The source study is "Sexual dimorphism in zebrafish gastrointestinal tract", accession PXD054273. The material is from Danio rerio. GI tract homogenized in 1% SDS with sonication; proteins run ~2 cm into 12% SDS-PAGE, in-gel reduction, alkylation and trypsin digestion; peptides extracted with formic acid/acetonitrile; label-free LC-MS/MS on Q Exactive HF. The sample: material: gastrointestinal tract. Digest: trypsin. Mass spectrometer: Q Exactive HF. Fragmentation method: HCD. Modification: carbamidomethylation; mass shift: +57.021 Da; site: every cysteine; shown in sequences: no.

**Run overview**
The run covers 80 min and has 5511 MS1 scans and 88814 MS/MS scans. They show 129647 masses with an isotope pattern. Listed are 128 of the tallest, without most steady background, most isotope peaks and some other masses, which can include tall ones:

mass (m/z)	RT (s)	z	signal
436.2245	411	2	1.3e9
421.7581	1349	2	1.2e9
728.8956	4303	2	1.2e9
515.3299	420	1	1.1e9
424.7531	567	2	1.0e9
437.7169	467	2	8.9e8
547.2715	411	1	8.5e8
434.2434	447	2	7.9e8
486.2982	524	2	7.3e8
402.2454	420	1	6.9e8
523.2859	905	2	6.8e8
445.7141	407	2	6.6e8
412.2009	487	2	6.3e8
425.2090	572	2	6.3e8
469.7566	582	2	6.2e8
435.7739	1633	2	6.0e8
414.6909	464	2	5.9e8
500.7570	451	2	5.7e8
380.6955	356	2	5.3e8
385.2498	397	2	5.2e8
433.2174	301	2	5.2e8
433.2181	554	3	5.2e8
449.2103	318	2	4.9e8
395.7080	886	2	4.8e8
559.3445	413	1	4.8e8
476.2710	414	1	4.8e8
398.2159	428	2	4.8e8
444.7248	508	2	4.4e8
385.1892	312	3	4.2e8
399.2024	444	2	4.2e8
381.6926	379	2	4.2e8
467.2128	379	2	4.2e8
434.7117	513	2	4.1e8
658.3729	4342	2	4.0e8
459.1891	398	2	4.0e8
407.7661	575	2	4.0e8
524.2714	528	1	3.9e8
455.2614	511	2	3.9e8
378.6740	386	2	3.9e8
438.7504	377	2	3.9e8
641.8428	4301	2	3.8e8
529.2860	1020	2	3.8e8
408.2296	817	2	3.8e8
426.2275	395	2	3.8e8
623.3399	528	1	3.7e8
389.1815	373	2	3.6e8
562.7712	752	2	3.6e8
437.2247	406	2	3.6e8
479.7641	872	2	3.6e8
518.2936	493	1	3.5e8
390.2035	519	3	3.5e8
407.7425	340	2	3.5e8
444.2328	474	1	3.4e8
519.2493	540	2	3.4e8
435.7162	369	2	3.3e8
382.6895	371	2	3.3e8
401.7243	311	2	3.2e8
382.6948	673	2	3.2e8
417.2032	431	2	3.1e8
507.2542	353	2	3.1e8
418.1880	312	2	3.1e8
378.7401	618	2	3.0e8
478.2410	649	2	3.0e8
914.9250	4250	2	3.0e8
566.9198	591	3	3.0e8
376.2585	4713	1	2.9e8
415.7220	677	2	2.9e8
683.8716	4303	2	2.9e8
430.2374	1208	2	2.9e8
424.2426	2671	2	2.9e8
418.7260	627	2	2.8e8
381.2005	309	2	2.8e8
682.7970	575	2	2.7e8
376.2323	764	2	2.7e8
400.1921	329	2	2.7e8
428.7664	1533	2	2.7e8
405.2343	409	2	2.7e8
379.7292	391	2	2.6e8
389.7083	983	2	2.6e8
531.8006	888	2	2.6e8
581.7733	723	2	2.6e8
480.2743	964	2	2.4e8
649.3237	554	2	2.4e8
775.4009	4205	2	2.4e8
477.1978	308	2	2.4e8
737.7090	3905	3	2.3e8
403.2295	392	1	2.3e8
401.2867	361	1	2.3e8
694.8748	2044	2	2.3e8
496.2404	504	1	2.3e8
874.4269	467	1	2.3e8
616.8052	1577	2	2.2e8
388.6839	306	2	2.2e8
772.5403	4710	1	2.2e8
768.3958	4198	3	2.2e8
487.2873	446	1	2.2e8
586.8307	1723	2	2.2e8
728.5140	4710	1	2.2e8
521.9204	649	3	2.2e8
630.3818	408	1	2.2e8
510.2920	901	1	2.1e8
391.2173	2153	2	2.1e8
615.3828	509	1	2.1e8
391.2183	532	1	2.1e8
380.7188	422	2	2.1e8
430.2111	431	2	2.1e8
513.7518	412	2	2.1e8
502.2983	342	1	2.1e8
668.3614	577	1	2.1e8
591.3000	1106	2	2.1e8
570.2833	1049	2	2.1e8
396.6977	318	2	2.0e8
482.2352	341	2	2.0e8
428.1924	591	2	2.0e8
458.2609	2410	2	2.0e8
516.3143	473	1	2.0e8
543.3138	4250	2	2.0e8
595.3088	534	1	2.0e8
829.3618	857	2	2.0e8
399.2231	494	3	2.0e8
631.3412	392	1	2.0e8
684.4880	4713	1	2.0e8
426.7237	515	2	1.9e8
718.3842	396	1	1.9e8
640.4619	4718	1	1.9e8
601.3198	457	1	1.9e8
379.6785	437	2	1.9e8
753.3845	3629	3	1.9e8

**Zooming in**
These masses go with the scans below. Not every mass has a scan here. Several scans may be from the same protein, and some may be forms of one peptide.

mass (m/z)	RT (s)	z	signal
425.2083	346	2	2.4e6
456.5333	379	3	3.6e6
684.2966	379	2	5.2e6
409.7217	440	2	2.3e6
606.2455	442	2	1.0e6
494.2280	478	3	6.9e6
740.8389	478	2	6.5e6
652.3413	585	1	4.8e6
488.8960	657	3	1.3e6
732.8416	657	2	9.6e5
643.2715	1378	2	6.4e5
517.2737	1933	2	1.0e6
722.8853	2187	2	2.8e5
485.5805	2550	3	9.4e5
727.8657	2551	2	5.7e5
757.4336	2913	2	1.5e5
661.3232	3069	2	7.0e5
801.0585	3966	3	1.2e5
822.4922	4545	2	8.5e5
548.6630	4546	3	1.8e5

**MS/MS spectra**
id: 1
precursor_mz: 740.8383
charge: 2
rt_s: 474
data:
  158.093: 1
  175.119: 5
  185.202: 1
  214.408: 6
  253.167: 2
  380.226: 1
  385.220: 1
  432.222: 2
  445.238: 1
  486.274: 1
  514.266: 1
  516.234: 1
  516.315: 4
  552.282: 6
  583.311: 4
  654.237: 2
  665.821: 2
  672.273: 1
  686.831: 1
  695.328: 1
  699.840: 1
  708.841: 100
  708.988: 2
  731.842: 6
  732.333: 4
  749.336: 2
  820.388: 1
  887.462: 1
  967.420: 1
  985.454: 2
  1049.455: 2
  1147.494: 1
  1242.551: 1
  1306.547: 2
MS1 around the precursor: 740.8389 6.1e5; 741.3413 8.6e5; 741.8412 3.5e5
Identified fragments:
  175.119 y1 +R
  432.222 y3 +QE
  749.336 y6 +STE
  820.388 y7 +A
  967.420 y8 +M(ox)
  385.220 b3 +IRD
  514.266 b4 +E
  732.333 b6 +M(ox)A
  1049.455 b9 +STE
  1306.547 b11 +QE
  158.093 y1-NH3
  1147.494 y10-CH4SO
  253.167 b2-NH3
  985.454 b9-CH4SO
  516.234 b9-H2O++
  708.841 parent-CH4SO++
  731.842 parent-H2O++
Sequence: IRDEM(ox)ASTEQER
Reliability: firm, 99%
Alternatives: none in contention
Source protein: Sarcoplasmic/endoplasmic reticulum calcium ATPase 2b isoform X1 (atp2a2b, A0ACD6B7I4)

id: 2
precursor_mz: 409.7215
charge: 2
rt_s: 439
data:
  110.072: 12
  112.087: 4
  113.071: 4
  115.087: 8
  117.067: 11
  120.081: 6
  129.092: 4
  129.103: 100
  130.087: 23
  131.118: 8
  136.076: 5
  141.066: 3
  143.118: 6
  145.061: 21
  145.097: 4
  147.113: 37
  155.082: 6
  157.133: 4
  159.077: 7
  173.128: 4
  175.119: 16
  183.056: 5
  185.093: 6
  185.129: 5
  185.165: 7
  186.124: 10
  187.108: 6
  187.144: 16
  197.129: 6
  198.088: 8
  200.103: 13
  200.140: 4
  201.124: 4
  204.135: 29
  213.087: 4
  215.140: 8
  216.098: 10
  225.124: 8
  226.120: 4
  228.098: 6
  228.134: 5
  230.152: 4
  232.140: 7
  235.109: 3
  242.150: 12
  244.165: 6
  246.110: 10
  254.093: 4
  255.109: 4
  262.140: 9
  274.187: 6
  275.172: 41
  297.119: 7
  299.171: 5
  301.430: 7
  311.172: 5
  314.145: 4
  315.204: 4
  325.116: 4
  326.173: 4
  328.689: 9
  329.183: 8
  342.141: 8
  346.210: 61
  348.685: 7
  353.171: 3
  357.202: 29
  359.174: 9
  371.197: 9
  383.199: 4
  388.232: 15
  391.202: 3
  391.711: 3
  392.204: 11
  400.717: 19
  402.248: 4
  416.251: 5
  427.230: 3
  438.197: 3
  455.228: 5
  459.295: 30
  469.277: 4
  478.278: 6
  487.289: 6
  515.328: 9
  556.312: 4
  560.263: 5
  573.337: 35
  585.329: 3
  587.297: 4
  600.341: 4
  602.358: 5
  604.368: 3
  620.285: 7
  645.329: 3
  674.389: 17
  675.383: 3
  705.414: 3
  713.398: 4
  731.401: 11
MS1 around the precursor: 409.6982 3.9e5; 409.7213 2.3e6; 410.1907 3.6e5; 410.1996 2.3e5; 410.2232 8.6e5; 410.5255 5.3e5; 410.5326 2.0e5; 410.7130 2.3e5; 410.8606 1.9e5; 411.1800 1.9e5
Identified fragments:
  147.113 y1 +K
  204.135 y2 +G
  275.172 y3 +A
  346.210 y4 +A
  459.295 y5 +I
  230.152 y5++
  573.337 y6 +N
  674.389 y7 +T
  731.401 y8 +G
  145.061 b2 +SG
  246.110 b3 +T
  129.103 y1-H2O
  130.087 y1-NH3
  186.124 y2-H2O
  187.108 y2-NH3
  329.183 y4-NH3
  556.312 y6-NH3
  328.689 y7-H2O++
  713.398 y8-H2O
  357.202 y8-H2O++
  228.098 b3-H2O
  342.141 b4-H2O
  455.228 b5-H2O
  117.067 a2
  400.717 parent-H2O++
  141.066 int(GT-H2O)
  157.133 int(IA-CO)
  159.077 int(GT)
  185.129 int(IA)
  198.088 int(TN-H2O)
  200.103 int(AAG)
  200.140 int(NI-CO)
  216.098 int(TN)
  228.134 int(NI)
  299.171 int(NIA)
Sequence: SGTNIAAGK
Reliability: firm, 99%
Alternatives: none in contention
Source protein: Sarcoplasmic/endoplasmic reticulum calcium ATPase 2b isoform X1 (atp2a2b, A0ACD6B7I4)

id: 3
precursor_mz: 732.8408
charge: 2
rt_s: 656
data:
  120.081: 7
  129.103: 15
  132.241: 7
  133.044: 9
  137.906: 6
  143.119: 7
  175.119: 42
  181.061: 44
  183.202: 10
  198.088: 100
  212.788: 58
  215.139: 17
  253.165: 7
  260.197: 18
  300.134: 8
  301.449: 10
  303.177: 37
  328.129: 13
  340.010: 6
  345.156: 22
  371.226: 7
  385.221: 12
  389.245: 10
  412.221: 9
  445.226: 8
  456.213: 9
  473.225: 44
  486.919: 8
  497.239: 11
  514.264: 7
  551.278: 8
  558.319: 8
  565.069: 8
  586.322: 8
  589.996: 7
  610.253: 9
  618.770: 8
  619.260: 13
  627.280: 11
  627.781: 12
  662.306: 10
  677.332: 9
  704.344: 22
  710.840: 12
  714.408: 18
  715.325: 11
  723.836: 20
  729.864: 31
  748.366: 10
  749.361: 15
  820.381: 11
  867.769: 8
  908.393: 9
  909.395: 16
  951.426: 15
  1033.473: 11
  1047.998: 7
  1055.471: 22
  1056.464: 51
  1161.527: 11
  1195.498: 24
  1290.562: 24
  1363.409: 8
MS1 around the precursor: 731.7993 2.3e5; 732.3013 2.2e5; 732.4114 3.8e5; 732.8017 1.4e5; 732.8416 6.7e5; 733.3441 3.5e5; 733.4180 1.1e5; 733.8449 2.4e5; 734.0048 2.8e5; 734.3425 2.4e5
Against scan 1, the neutral mass is about 16.00 Da lighter. The peaks in common include that scan's b3, b4, y1 and y7. Shifted by that mass: scan 1's b9 to 1033.473, b11 to 1290.562, y8 to 951.426.
Identified fragments:
  175.119 y1 +R
  662.306 y5
  820.381 y7 +AS
  951.426 y8 +M
  1195.498 y10 +DE
  385.221 b3 +IRD
  514.264 b4 +E
  1033.473 b9
  1161.527 b10 +Q
  1290.562 b11 +E
  253.165 b2-NH3
  497.239 b4-NH3
  723.836 parent-H2O++
Sequence: IRDEMASTEQER
Reliability: firm, 99%
Alternatives: none in contention
Source protein: Sarcoplasmic/endoplasmic reticulum calcium ATPase 2b isoform X1 (atp2a2b, A0ACD6B7I4)

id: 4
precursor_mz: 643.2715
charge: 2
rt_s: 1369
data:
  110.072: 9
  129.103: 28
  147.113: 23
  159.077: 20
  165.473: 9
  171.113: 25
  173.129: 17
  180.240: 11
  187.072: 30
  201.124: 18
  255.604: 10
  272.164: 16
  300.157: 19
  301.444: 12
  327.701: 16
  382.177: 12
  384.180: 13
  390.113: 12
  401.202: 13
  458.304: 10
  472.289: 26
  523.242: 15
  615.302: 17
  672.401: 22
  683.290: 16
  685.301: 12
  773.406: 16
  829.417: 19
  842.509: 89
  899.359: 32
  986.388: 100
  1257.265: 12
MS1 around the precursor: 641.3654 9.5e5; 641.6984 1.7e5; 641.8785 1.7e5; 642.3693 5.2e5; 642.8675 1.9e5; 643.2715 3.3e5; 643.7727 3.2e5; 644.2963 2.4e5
Identified fragments:
  147.113 y1 +K
  683.290 y6
  899.359 y8 +SE
  986.388 y9 +S
  187.072 b2 +DA
  300.157 b3 +I
  129.103 y1-H2O
  159.077 a2
  272.164 a3
Sequence: DAISSECGGDFK
Reliability: tentative, 50%
Alternatives: DALSSECGGDFK (tentative, 50%)
The I/L forms fit the peaks equally well.
Source protein: Annexin (anxa13, Q6PHG3)

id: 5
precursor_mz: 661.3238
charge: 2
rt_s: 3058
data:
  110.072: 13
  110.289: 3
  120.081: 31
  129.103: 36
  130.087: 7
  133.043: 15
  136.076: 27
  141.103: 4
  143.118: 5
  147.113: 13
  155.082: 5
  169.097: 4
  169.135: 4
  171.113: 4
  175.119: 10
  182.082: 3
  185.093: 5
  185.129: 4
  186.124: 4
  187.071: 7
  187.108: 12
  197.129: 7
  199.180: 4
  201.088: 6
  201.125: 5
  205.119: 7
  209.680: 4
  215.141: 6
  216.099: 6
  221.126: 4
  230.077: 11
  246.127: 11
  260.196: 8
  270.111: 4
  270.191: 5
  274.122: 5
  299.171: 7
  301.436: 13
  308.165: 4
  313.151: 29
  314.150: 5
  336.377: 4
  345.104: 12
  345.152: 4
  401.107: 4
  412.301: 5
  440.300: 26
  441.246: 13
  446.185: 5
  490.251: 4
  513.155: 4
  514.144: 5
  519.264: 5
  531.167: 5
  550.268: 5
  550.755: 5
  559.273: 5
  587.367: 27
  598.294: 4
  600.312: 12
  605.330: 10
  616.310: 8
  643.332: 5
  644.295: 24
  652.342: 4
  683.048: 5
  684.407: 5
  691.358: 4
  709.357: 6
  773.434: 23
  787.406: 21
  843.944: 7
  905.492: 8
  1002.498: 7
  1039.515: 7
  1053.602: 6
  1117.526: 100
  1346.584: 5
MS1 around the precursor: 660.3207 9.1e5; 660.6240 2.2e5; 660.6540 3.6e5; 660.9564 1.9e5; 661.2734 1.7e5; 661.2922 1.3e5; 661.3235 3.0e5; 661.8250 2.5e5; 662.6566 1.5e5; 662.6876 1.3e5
Identified fragments:
  205.119 y2 +VS
  270.191 b2 +RI
  440.300 b4 +GI
  587.367 b5 +F
  773.434 b7 +GE
  1002.498 b9 +ND
  1117.526 b10 +D
  559.273 b10++
  187.108 y2-H2O
  550.268 b10-H2O++
  550.755 b10-NH3++
  412.301 a4
  345.104 int(NDD)
  120.081 imm(F)
Sequence: RIGIFGENDDVS
Reliability: firm, 99%
Alternatives: none in contention
Source protein: Sarcoplasmic/endoplasmic reticulum calcium ATPase 2b isoform X1 (atp2a2b, A0ACD6B7I4)

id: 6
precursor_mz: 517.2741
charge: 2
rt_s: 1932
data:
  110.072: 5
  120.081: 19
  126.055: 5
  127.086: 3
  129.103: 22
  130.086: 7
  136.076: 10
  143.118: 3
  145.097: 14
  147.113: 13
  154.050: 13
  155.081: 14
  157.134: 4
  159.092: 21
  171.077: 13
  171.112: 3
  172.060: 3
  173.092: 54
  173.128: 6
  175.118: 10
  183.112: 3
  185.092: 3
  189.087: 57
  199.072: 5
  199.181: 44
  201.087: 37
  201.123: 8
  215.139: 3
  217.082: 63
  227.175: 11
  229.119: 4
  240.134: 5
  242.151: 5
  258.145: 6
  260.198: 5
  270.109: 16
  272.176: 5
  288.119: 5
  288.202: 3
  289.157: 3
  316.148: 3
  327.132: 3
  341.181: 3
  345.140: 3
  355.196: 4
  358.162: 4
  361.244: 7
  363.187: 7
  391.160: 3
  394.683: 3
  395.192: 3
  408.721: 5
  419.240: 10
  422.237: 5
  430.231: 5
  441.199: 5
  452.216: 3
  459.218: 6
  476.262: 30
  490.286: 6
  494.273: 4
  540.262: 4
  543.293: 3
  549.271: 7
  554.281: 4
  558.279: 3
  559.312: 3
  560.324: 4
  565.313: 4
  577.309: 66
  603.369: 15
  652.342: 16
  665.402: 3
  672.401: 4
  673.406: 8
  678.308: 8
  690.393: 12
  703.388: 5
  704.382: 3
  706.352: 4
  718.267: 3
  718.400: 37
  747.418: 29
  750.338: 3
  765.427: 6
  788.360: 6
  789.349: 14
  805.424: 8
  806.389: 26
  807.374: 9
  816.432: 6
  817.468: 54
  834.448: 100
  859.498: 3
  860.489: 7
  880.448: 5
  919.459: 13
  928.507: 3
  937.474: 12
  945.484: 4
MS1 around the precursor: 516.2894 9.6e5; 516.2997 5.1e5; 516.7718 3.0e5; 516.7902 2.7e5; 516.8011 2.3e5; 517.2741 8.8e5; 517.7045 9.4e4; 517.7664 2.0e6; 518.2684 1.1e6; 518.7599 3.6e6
Identified fragments:
  147.113 y1 +K
  260.198 y2 +I
  361.244 y3 +T
  490.286 y4 +E
  603.369 y5 +L
  718.400 y6 +D
  817.468 y7 +V
  217.082 b2 +SE
  316.148 b3 +V
  129.103 y1-H2O
  130.086 y1-NH3
  928.507 y8-H2O
  199.072 b2-H2O
  189.087 a2
  358.162 int(DLE)
Sequence: SEVDLETIK
Reliability: firm, 99%
Alternatives: none in contention
Source protein: Annexin (anxa13, Q6PHG3)

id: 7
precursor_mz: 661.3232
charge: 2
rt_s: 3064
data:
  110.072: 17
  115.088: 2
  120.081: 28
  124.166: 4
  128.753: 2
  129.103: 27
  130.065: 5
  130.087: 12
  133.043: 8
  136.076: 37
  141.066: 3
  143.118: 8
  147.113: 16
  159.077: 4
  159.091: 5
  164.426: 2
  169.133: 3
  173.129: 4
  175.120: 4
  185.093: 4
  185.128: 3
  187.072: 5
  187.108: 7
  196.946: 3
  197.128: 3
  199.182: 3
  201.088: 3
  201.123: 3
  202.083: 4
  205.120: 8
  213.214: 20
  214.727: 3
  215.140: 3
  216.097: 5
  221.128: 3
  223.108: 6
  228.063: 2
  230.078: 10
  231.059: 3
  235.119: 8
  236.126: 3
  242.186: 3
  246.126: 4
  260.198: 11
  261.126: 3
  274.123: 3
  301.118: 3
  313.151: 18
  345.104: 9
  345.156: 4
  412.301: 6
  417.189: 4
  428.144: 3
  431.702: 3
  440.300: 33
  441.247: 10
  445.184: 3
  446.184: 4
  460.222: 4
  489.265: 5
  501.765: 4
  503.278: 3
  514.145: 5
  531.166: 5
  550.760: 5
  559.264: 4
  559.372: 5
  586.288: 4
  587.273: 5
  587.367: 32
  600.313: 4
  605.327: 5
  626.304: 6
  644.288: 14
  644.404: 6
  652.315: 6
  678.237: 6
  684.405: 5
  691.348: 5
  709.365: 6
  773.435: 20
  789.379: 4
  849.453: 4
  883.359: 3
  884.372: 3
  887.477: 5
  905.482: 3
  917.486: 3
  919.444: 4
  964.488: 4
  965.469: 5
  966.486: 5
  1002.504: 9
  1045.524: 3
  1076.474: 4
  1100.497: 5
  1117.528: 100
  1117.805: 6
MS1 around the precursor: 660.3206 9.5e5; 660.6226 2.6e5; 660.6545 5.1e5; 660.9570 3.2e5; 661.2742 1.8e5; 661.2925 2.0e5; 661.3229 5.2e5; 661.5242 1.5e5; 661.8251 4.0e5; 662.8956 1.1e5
The same precursor as scan 5 and at about the same time. Recurring here: scan 5's b4, b5, b7, b9, b10, b10++ and y2.
Identified fragments:
  205.120 y2 +VS
  440.300 b4
  587.367 b5 +F
  773.435 b7 +GE
  887.477 b8 +N
  1002.504 b9 +D
  1117.528 b10 +D
  559.264 b10++
  187.108 y2-H2O
  1100.497 b10-NH3
  550.760 b10-NH3++
  559.372 a5
  652.315 parent-H2O++
  301.118 int(GEN)
  345.104 int(NDD)
  120.081 imm(F)
Sequence: RIGIFGENDDVS
Reliability: firm, 99%
Alternatives: none in contention
Source protein: Sarcoplasmic/endoplasmic reticulum calcium ATPase 2b isoform X1 (atp2a2b, A0ACD6B7I4)

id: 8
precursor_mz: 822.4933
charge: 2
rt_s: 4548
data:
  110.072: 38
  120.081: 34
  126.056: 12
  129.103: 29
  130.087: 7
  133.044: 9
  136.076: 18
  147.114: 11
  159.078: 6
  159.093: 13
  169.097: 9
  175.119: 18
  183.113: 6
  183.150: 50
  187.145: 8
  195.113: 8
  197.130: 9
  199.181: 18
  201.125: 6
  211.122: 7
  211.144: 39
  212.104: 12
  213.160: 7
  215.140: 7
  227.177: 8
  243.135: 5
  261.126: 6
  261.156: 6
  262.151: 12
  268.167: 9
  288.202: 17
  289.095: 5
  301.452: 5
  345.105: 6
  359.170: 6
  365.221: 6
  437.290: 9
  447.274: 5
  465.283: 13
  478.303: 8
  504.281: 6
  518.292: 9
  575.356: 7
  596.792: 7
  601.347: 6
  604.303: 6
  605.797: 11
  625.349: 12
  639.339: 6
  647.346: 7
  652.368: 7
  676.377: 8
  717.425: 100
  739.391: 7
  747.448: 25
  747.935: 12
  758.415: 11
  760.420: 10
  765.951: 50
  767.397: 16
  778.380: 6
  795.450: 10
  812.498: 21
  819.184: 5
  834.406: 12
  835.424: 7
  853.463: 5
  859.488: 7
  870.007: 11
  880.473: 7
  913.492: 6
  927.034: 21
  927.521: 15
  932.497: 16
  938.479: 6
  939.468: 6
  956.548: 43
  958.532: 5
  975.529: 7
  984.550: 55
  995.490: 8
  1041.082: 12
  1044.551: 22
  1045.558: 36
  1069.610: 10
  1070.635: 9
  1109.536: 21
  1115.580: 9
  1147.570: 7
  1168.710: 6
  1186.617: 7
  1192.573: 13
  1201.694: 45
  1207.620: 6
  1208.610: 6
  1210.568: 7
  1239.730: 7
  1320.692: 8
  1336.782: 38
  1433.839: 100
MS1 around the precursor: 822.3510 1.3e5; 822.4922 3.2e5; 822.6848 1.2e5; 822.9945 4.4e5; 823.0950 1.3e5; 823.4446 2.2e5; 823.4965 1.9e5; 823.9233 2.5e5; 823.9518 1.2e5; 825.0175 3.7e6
Identified fragments:
  175.119 y1 +R
  262.151 y2 +S
  504.281 y4 +EL
  859.488 y7 +LLE
  956.548 y8 +P
  1239.730 y11 +AVL
  1336.782 y12 +P
  1433.839 y13 +P
  717.425 y13++
  765.951 y14++ +P
  211.144 b2 +LP
  575.356 b6
  183.150 a2
  268.167 int(PAV)
  365.221 int(PPAV)
  478.303 int(PPAVL)
Sequence: LPPPAVLPLLEELSR
Reliability: firm, 99%
Alternatives: none in contention
Source protein: KIAA0007-like protein (wdr43, Q8JHG6)

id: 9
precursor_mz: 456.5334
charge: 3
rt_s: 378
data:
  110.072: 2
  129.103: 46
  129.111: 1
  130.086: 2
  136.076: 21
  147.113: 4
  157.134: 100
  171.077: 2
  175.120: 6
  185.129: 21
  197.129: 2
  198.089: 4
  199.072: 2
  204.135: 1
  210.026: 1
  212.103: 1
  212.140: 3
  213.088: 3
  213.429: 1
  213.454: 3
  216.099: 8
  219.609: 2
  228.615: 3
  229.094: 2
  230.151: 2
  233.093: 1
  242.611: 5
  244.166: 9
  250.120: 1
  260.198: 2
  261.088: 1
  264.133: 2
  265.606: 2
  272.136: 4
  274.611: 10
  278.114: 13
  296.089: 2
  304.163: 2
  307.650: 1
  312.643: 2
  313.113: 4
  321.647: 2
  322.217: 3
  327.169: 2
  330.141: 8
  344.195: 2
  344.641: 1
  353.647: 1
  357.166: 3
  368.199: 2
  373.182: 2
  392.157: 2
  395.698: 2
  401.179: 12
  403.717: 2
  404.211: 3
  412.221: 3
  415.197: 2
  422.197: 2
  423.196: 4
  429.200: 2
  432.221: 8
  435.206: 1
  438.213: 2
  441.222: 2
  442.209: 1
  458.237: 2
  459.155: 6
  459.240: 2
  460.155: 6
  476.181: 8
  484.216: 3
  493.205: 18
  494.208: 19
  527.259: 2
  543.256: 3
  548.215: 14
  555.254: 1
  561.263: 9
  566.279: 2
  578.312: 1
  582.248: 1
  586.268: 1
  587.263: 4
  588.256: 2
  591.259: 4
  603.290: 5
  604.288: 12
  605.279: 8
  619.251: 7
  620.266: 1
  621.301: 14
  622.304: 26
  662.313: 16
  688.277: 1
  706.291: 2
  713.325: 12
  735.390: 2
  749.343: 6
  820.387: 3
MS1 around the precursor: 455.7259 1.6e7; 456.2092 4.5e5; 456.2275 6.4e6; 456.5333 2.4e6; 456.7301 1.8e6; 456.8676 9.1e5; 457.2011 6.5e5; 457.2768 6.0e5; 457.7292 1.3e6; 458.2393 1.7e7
Relative to scan 1, the neutral mass is about 113.08 Da lighter. Shared peaks include that scan's y1, y3, y6 and y7. Moved by the same mass: scan 1's b3 to 272.136 (b2 here), b4 to 401.179 (b3 here), b6 to 619.251 (b5 here).
Identified fragments:
  175.120 y1 +R
  304.163 y2 +E
  432.221 y3 +Q
  561.263 y4 +E
  662.313 y5 +T
  749.343 y6 +S
  820.387 y7 +A
  484.216 y8++ +M(ox)
  272.136 b2 +RD
  401.179 b3 +E
  548.215 b4 +M(ox)
  274.611 b4++
  619.251 b5 +A
  706.291 b6 +S
  353.647 b6++
  415.197 y3-NH3
  543.256 y4-H2O
  265.606 b4-H2O++
  555.254 b5-CH4SO
  688.277 b6-H2O
  344.641 b6-H2O++
  129.111 a1
  373.182 a3
  591.259 a5
  435.206 parent-CH4SO+++
Sequence: RDEM(ox)ASTEQER
Reliability: firm, 99%
Alternatives: none in contention
Source protein: Sarcoplasmic/endoplasmic reticulum calcium ATPase 2b isoform X1 (atp2a2b, A0ACD6B7I4)

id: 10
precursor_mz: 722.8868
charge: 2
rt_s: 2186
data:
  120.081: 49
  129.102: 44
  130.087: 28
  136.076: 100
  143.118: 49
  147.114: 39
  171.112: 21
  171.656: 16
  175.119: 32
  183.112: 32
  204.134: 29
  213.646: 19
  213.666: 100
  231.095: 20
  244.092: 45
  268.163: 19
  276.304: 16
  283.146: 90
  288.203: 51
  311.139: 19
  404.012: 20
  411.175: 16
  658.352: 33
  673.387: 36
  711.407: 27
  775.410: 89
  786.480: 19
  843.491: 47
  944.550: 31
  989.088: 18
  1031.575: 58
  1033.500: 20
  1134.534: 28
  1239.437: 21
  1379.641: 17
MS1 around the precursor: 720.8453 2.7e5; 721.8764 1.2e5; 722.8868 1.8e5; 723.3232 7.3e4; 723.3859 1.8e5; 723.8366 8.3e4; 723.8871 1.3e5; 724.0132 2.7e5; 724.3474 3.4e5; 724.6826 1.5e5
Identified fragments:
  147.114 y1 +K
  673.387 y6
  786.480 y7 +L
  843.491 y8 +G
  944.550 y9 +T
  1031.575 y10 +S
  171.112 b2 +AV
  129.102 y1-H2O
  130.087 y1-NH3
  143.118 a2
Sequence: AVNESTGLGLEQVK
Reliability: firm, 99%
Alternatives: none in contention
Source protein: Sarcoplasmic/endoplasmic reticulum calcium ATPase 2b isoform X1 (atp2a2b, A0ACD6B7I4)

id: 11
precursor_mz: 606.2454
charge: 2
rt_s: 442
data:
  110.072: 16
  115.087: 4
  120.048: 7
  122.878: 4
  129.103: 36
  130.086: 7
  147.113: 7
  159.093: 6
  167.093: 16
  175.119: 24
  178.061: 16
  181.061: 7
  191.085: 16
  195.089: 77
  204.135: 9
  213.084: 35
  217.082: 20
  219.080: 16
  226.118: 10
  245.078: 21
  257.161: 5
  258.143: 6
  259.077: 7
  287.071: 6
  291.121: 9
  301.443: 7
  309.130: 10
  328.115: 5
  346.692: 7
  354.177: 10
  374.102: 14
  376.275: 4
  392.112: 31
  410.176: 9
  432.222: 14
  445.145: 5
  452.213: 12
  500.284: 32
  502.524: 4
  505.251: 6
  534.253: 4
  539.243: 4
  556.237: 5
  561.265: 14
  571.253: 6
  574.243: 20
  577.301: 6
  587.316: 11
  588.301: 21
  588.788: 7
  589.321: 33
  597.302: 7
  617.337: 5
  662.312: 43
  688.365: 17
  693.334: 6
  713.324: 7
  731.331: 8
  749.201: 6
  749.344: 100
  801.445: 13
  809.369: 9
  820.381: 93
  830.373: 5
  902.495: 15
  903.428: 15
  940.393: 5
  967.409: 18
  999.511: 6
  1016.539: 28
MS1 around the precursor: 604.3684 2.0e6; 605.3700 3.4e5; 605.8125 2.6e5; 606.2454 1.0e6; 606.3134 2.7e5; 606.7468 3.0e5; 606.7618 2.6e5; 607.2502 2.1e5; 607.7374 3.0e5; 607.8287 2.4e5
Against scan 9, this peptide measures about 156.10 Da lighter. The peaks in common include that scan's y1, y3, y4, y5, y6 and y7. Moved by the same mass: that scan's b3 to 245.078 (b2 here), b4 to 392.112 (b3 here).
Identified fragments:
  175.119 y1 +R
  432.222 y3 +QE
  561.265 y4 +E
  662.312 y5 +T
  749.344 y6 +S
  820.381 y7 +A
  967.409 y8 +M(ox)
  245.078 b2 +DE
  392.112 b3 +M(ox)
  731.331 y6-H2O
  328.115 b3-CH4SO
  374.102 b3-H2O
  445.145 b4-H2O
  217.082 a2
Sequence: DEM(ox)ASTEQER
Reliability: firm, 99%
Alternatives: none in contention
Source protein: Sarcoplasmic/endoplasmic reticulum calcium ATPase 2b isoform X1 (atp2a2b, A0ACD6B7I4)
Probably mixed in: GHNTITSPQQK (2+, m/z 605.81): y1 147.113, b2 195.089, b3 309.130, b4 410.176, y4 500.284, y5 587.316, y6 688.365, y7 801.445, y8 902.495, y9 1016.539

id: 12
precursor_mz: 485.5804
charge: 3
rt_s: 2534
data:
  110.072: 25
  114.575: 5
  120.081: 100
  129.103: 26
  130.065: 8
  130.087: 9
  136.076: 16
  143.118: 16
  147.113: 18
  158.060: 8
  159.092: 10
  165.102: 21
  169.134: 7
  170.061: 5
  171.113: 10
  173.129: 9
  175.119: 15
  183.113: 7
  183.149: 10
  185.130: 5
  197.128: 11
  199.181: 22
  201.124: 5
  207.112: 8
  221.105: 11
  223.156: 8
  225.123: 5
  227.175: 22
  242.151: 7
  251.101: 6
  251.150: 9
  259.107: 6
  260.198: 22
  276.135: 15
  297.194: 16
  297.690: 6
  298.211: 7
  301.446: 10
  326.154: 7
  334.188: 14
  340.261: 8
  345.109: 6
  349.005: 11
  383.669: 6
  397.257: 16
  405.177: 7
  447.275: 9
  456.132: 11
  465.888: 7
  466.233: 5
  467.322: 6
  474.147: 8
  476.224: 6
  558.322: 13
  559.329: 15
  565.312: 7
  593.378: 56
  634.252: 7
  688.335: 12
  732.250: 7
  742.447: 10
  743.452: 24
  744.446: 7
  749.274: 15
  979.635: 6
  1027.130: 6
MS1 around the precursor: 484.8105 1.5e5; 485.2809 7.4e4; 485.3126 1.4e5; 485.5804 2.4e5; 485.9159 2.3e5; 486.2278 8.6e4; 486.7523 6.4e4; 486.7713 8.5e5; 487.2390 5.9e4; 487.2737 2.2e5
Identified fragments:
  147.113 y1 +K
  260.198 y2 +L
  397.257 y3 +H
  593.378 y5 +PV
  297.194 y5++
  276.135 b2 +FQ
  405.177 b3 +E
  634.252 b5 +DN
  749.274 b6 +D
  129.103 y1-H2O
  130.087 y1-NH3
  259.107 b2-NH3
  732.250 b6-NH3
  334.188 int(PVH)
  447.275 int(LPVH)
  474.147 int(EDND)
  110.072 imm(H)
  120.081 imm(F)
Sequence: FQEDNDLPVHLK
Reliability: firm, 99%
Alternatives: none in contention
Source protein: Cytochrome c oxidase subunit 7A2, mitochondrial (cox7a2a, Q504B4)

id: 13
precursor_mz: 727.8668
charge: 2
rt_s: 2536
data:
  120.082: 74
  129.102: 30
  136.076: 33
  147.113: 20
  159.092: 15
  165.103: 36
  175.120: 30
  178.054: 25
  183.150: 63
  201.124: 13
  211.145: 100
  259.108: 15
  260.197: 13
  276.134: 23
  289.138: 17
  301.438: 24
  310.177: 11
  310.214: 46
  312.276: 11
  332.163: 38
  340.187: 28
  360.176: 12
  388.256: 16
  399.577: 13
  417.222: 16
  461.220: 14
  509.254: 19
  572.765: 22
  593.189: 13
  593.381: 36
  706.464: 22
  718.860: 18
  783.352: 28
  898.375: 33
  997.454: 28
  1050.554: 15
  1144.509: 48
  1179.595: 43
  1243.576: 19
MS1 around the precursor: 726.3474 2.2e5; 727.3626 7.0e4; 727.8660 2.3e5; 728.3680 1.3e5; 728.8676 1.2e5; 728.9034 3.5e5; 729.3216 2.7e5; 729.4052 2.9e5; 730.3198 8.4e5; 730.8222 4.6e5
Same neutral mass as scan 12, in a different charge state and at about the same time. Shared peaks include scan 12's b2, y1, y2 and y5.
Identified fragments:
  147.113 y1 +K
  260.197 y2 +L
  593.381 y5 +PVH
  706.464 y6 +L
  1050.554 y9 +DND
  1179.595 y10 +E
  276.134 b2 +FQ
  129.102 y1-H2O
  259.108 b2-NH3
  718.860 parent-H2O++
  310.214 int(LPV)
  120.082 imm(F)
Sequence: FQEDNDLPVHLK
Reliability: firm, 99%
Alternatives: none in contention
Source protein: Cytochrome c oxidase subunit 7A2, mitochondrial (cox7a2a, Q504B4)

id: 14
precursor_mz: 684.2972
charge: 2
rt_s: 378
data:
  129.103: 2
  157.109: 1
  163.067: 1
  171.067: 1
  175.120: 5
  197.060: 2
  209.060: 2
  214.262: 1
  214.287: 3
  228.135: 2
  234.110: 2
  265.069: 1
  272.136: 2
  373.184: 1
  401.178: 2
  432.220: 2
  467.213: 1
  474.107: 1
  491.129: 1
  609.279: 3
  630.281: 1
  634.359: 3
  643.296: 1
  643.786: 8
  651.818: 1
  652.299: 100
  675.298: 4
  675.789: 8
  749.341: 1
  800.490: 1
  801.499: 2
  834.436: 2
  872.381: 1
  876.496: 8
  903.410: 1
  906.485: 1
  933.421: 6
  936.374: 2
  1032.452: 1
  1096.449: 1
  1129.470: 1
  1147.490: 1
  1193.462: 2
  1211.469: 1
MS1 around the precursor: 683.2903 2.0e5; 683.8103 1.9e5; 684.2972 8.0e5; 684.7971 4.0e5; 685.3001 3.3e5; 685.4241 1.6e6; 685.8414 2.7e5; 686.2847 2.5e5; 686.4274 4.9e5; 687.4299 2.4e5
The same neutral mass as scan 9, at another charge and at about the same time. Recurring here: scan 9's b2, b3, y1, y3 and y6.
Identified fragments:
  175.120 y1 +R
  432.220 y3 +QE
  749.341 y6 +STE
  1096.449 y9 +EM(ox)A
  1211.469 y10 +D
  272.136 b2 +RD
  401.178 b3 +E
  936.374 b8
  1193.462 b10 +QE
  157.109 y1-H2O
  1147.490 y10-CH4SO
  872.381 b8-CH4SO
  1129.470 b10-CH4SO
  373.184 a3
  652.299 parent-CH4SO++
  675.298 parent-H2O++
  675.789 parent-NH3++
Sequence: RDEM(ox)ASTEQER
Reliability: fair, 80%
Alternatives: none in contention
Source protein: Sarcoplasmic/endoplasmic reticulum calcium ATPase 2b isoform X1 (atp2a2b, A0ACD6B7I4), if the peptide is right

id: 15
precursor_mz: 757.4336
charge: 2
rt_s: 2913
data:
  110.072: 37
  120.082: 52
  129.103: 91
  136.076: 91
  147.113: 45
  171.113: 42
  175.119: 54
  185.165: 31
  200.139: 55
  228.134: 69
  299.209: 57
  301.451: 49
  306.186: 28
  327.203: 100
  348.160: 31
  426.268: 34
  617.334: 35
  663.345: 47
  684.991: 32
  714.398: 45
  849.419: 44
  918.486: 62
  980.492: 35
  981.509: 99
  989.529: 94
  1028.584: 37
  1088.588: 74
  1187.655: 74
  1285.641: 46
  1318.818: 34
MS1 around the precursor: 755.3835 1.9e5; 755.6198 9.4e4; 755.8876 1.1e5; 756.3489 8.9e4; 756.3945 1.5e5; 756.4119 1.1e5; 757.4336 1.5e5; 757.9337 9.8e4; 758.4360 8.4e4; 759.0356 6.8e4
Identified fragments:
  147.113 y1 +K
  918.486 y9
  989.529 y10 +A
  1088.588 y11 +V
  1187.655 y12 +V
  171.113 b2 +AV
  228.134 b3 +G
  327.203 b4 +V
  426.268 b5 +V
  129.103 y1-H2O
  299.209 y3-H2O
  200.139 a3
Sequence: AVGVVVATGVNTEIGK
Reliability: good, 90%
Alternatives: none in contention
Source protein: Sarcoplasmic/endoplasmic reticulum calcium ATPase 2b isoform X1 (atp2a2b, A0ACD6B7I4)

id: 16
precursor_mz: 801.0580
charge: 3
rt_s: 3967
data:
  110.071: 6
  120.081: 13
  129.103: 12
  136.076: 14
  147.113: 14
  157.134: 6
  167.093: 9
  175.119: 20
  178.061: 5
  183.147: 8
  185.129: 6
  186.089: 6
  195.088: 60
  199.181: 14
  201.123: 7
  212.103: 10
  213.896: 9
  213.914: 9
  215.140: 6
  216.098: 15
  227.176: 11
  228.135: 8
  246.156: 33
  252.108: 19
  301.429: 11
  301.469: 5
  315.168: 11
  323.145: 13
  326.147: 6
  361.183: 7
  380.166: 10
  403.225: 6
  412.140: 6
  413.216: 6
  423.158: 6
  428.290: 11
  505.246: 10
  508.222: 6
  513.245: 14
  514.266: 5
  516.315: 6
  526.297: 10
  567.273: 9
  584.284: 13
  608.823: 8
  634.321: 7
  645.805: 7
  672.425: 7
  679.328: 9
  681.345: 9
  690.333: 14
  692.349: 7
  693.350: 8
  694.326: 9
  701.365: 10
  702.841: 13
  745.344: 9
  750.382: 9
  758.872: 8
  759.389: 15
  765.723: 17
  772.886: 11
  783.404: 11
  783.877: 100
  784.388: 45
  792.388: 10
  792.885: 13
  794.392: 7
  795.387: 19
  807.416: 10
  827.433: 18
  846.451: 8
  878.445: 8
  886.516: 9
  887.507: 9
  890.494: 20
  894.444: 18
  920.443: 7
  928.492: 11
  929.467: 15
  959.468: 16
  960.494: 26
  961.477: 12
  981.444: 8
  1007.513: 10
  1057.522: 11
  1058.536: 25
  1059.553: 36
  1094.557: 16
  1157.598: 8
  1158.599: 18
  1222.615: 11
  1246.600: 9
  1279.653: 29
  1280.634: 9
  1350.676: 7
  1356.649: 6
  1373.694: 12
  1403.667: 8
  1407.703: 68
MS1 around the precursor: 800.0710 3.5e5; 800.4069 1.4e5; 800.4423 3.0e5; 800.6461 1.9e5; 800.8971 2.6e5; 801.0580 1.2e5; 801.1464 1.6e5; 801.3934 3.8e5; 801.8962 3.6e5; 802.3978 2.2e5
Identified fragments: no assignments
Sequence: none found
Seems to contain ions of: GHGAGGASIVTFWDAR (2+, m/z 801.39): y1 175.119, b2 195.088, y2 246.156, b3 252.108, b4 323.145, y3 361.183, b5 380.166, y5 694.326, b10 807.416, y7 894.444, y9 1094.557, y11 1222.615, y13 1350.676, y14 1407.703

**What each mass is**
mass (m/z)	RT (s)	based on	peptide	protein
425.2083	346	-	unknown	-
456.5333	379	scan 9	RDEM(ox)ASTEQER	atp2a2b
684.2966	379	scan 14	RDEM(ox)ASTEQER (uncertain)	atp2a2b, if the peptide is right
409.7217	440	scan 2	SGTNIAAGK	atp2a2b
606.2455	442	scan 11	DEM(ox)ASTEQER	atp2a2b
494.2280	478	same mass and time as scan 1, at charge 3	IRDEM(ox)ASTEQER	atp2a2b
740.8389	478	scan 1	IRDEM(ox)ASTEQER	atp2a2b
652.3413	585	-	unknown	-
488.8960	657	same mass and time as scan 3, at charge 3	IRDEMASTEQER	atp2a2b
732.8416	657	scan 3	IRDEMASTEQER	atp2a2b
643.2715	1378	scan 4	DAISSECGGDFK (I or L uncertain)	anxa13
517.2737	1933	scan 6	SEVDLETIK	anxa13
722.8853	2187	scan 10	AVNESTGLGLEQVK	atp2a2b
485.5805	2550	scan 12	FQEDNDLPVHLK	cox7a2a
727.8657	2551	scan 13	FQEDNDLPVHLK	cox7a2a
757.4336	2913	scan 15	AVGVVVATGVNTEIGK	atp2a2b
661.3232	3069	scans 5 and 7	RIGIFGENDDVS	atp2a2b
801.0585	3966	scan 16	unknown	-
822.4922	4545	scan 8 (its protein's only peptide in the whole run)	LPPPAVLPLLEELSR	wdr43 (rests on one peptide)
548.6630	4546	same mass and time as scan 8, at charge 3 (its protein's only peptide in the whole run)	LPPPAVLPLLEELSR	wdr43 (rests on one peptide)

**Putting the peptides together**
- Scans 1, 2, 3, 5, 7, 9, 10, 11 and 15: 7 peptides of Sarcoplasmic/endoplasmic reticulum calcium ATPase 2b isoform X1 (atp2a2b, A0ACD6B7I4). These scans cover residues 17-30, 210-246 and 636-647 of its 1041 residues. Scan 14 may belong here too.
- Scans 4 and 6: 2 peptides of Annexin (anxa13, Q6PHG3). These scans cover residues 276-284 and 297-308 of its 316 residues.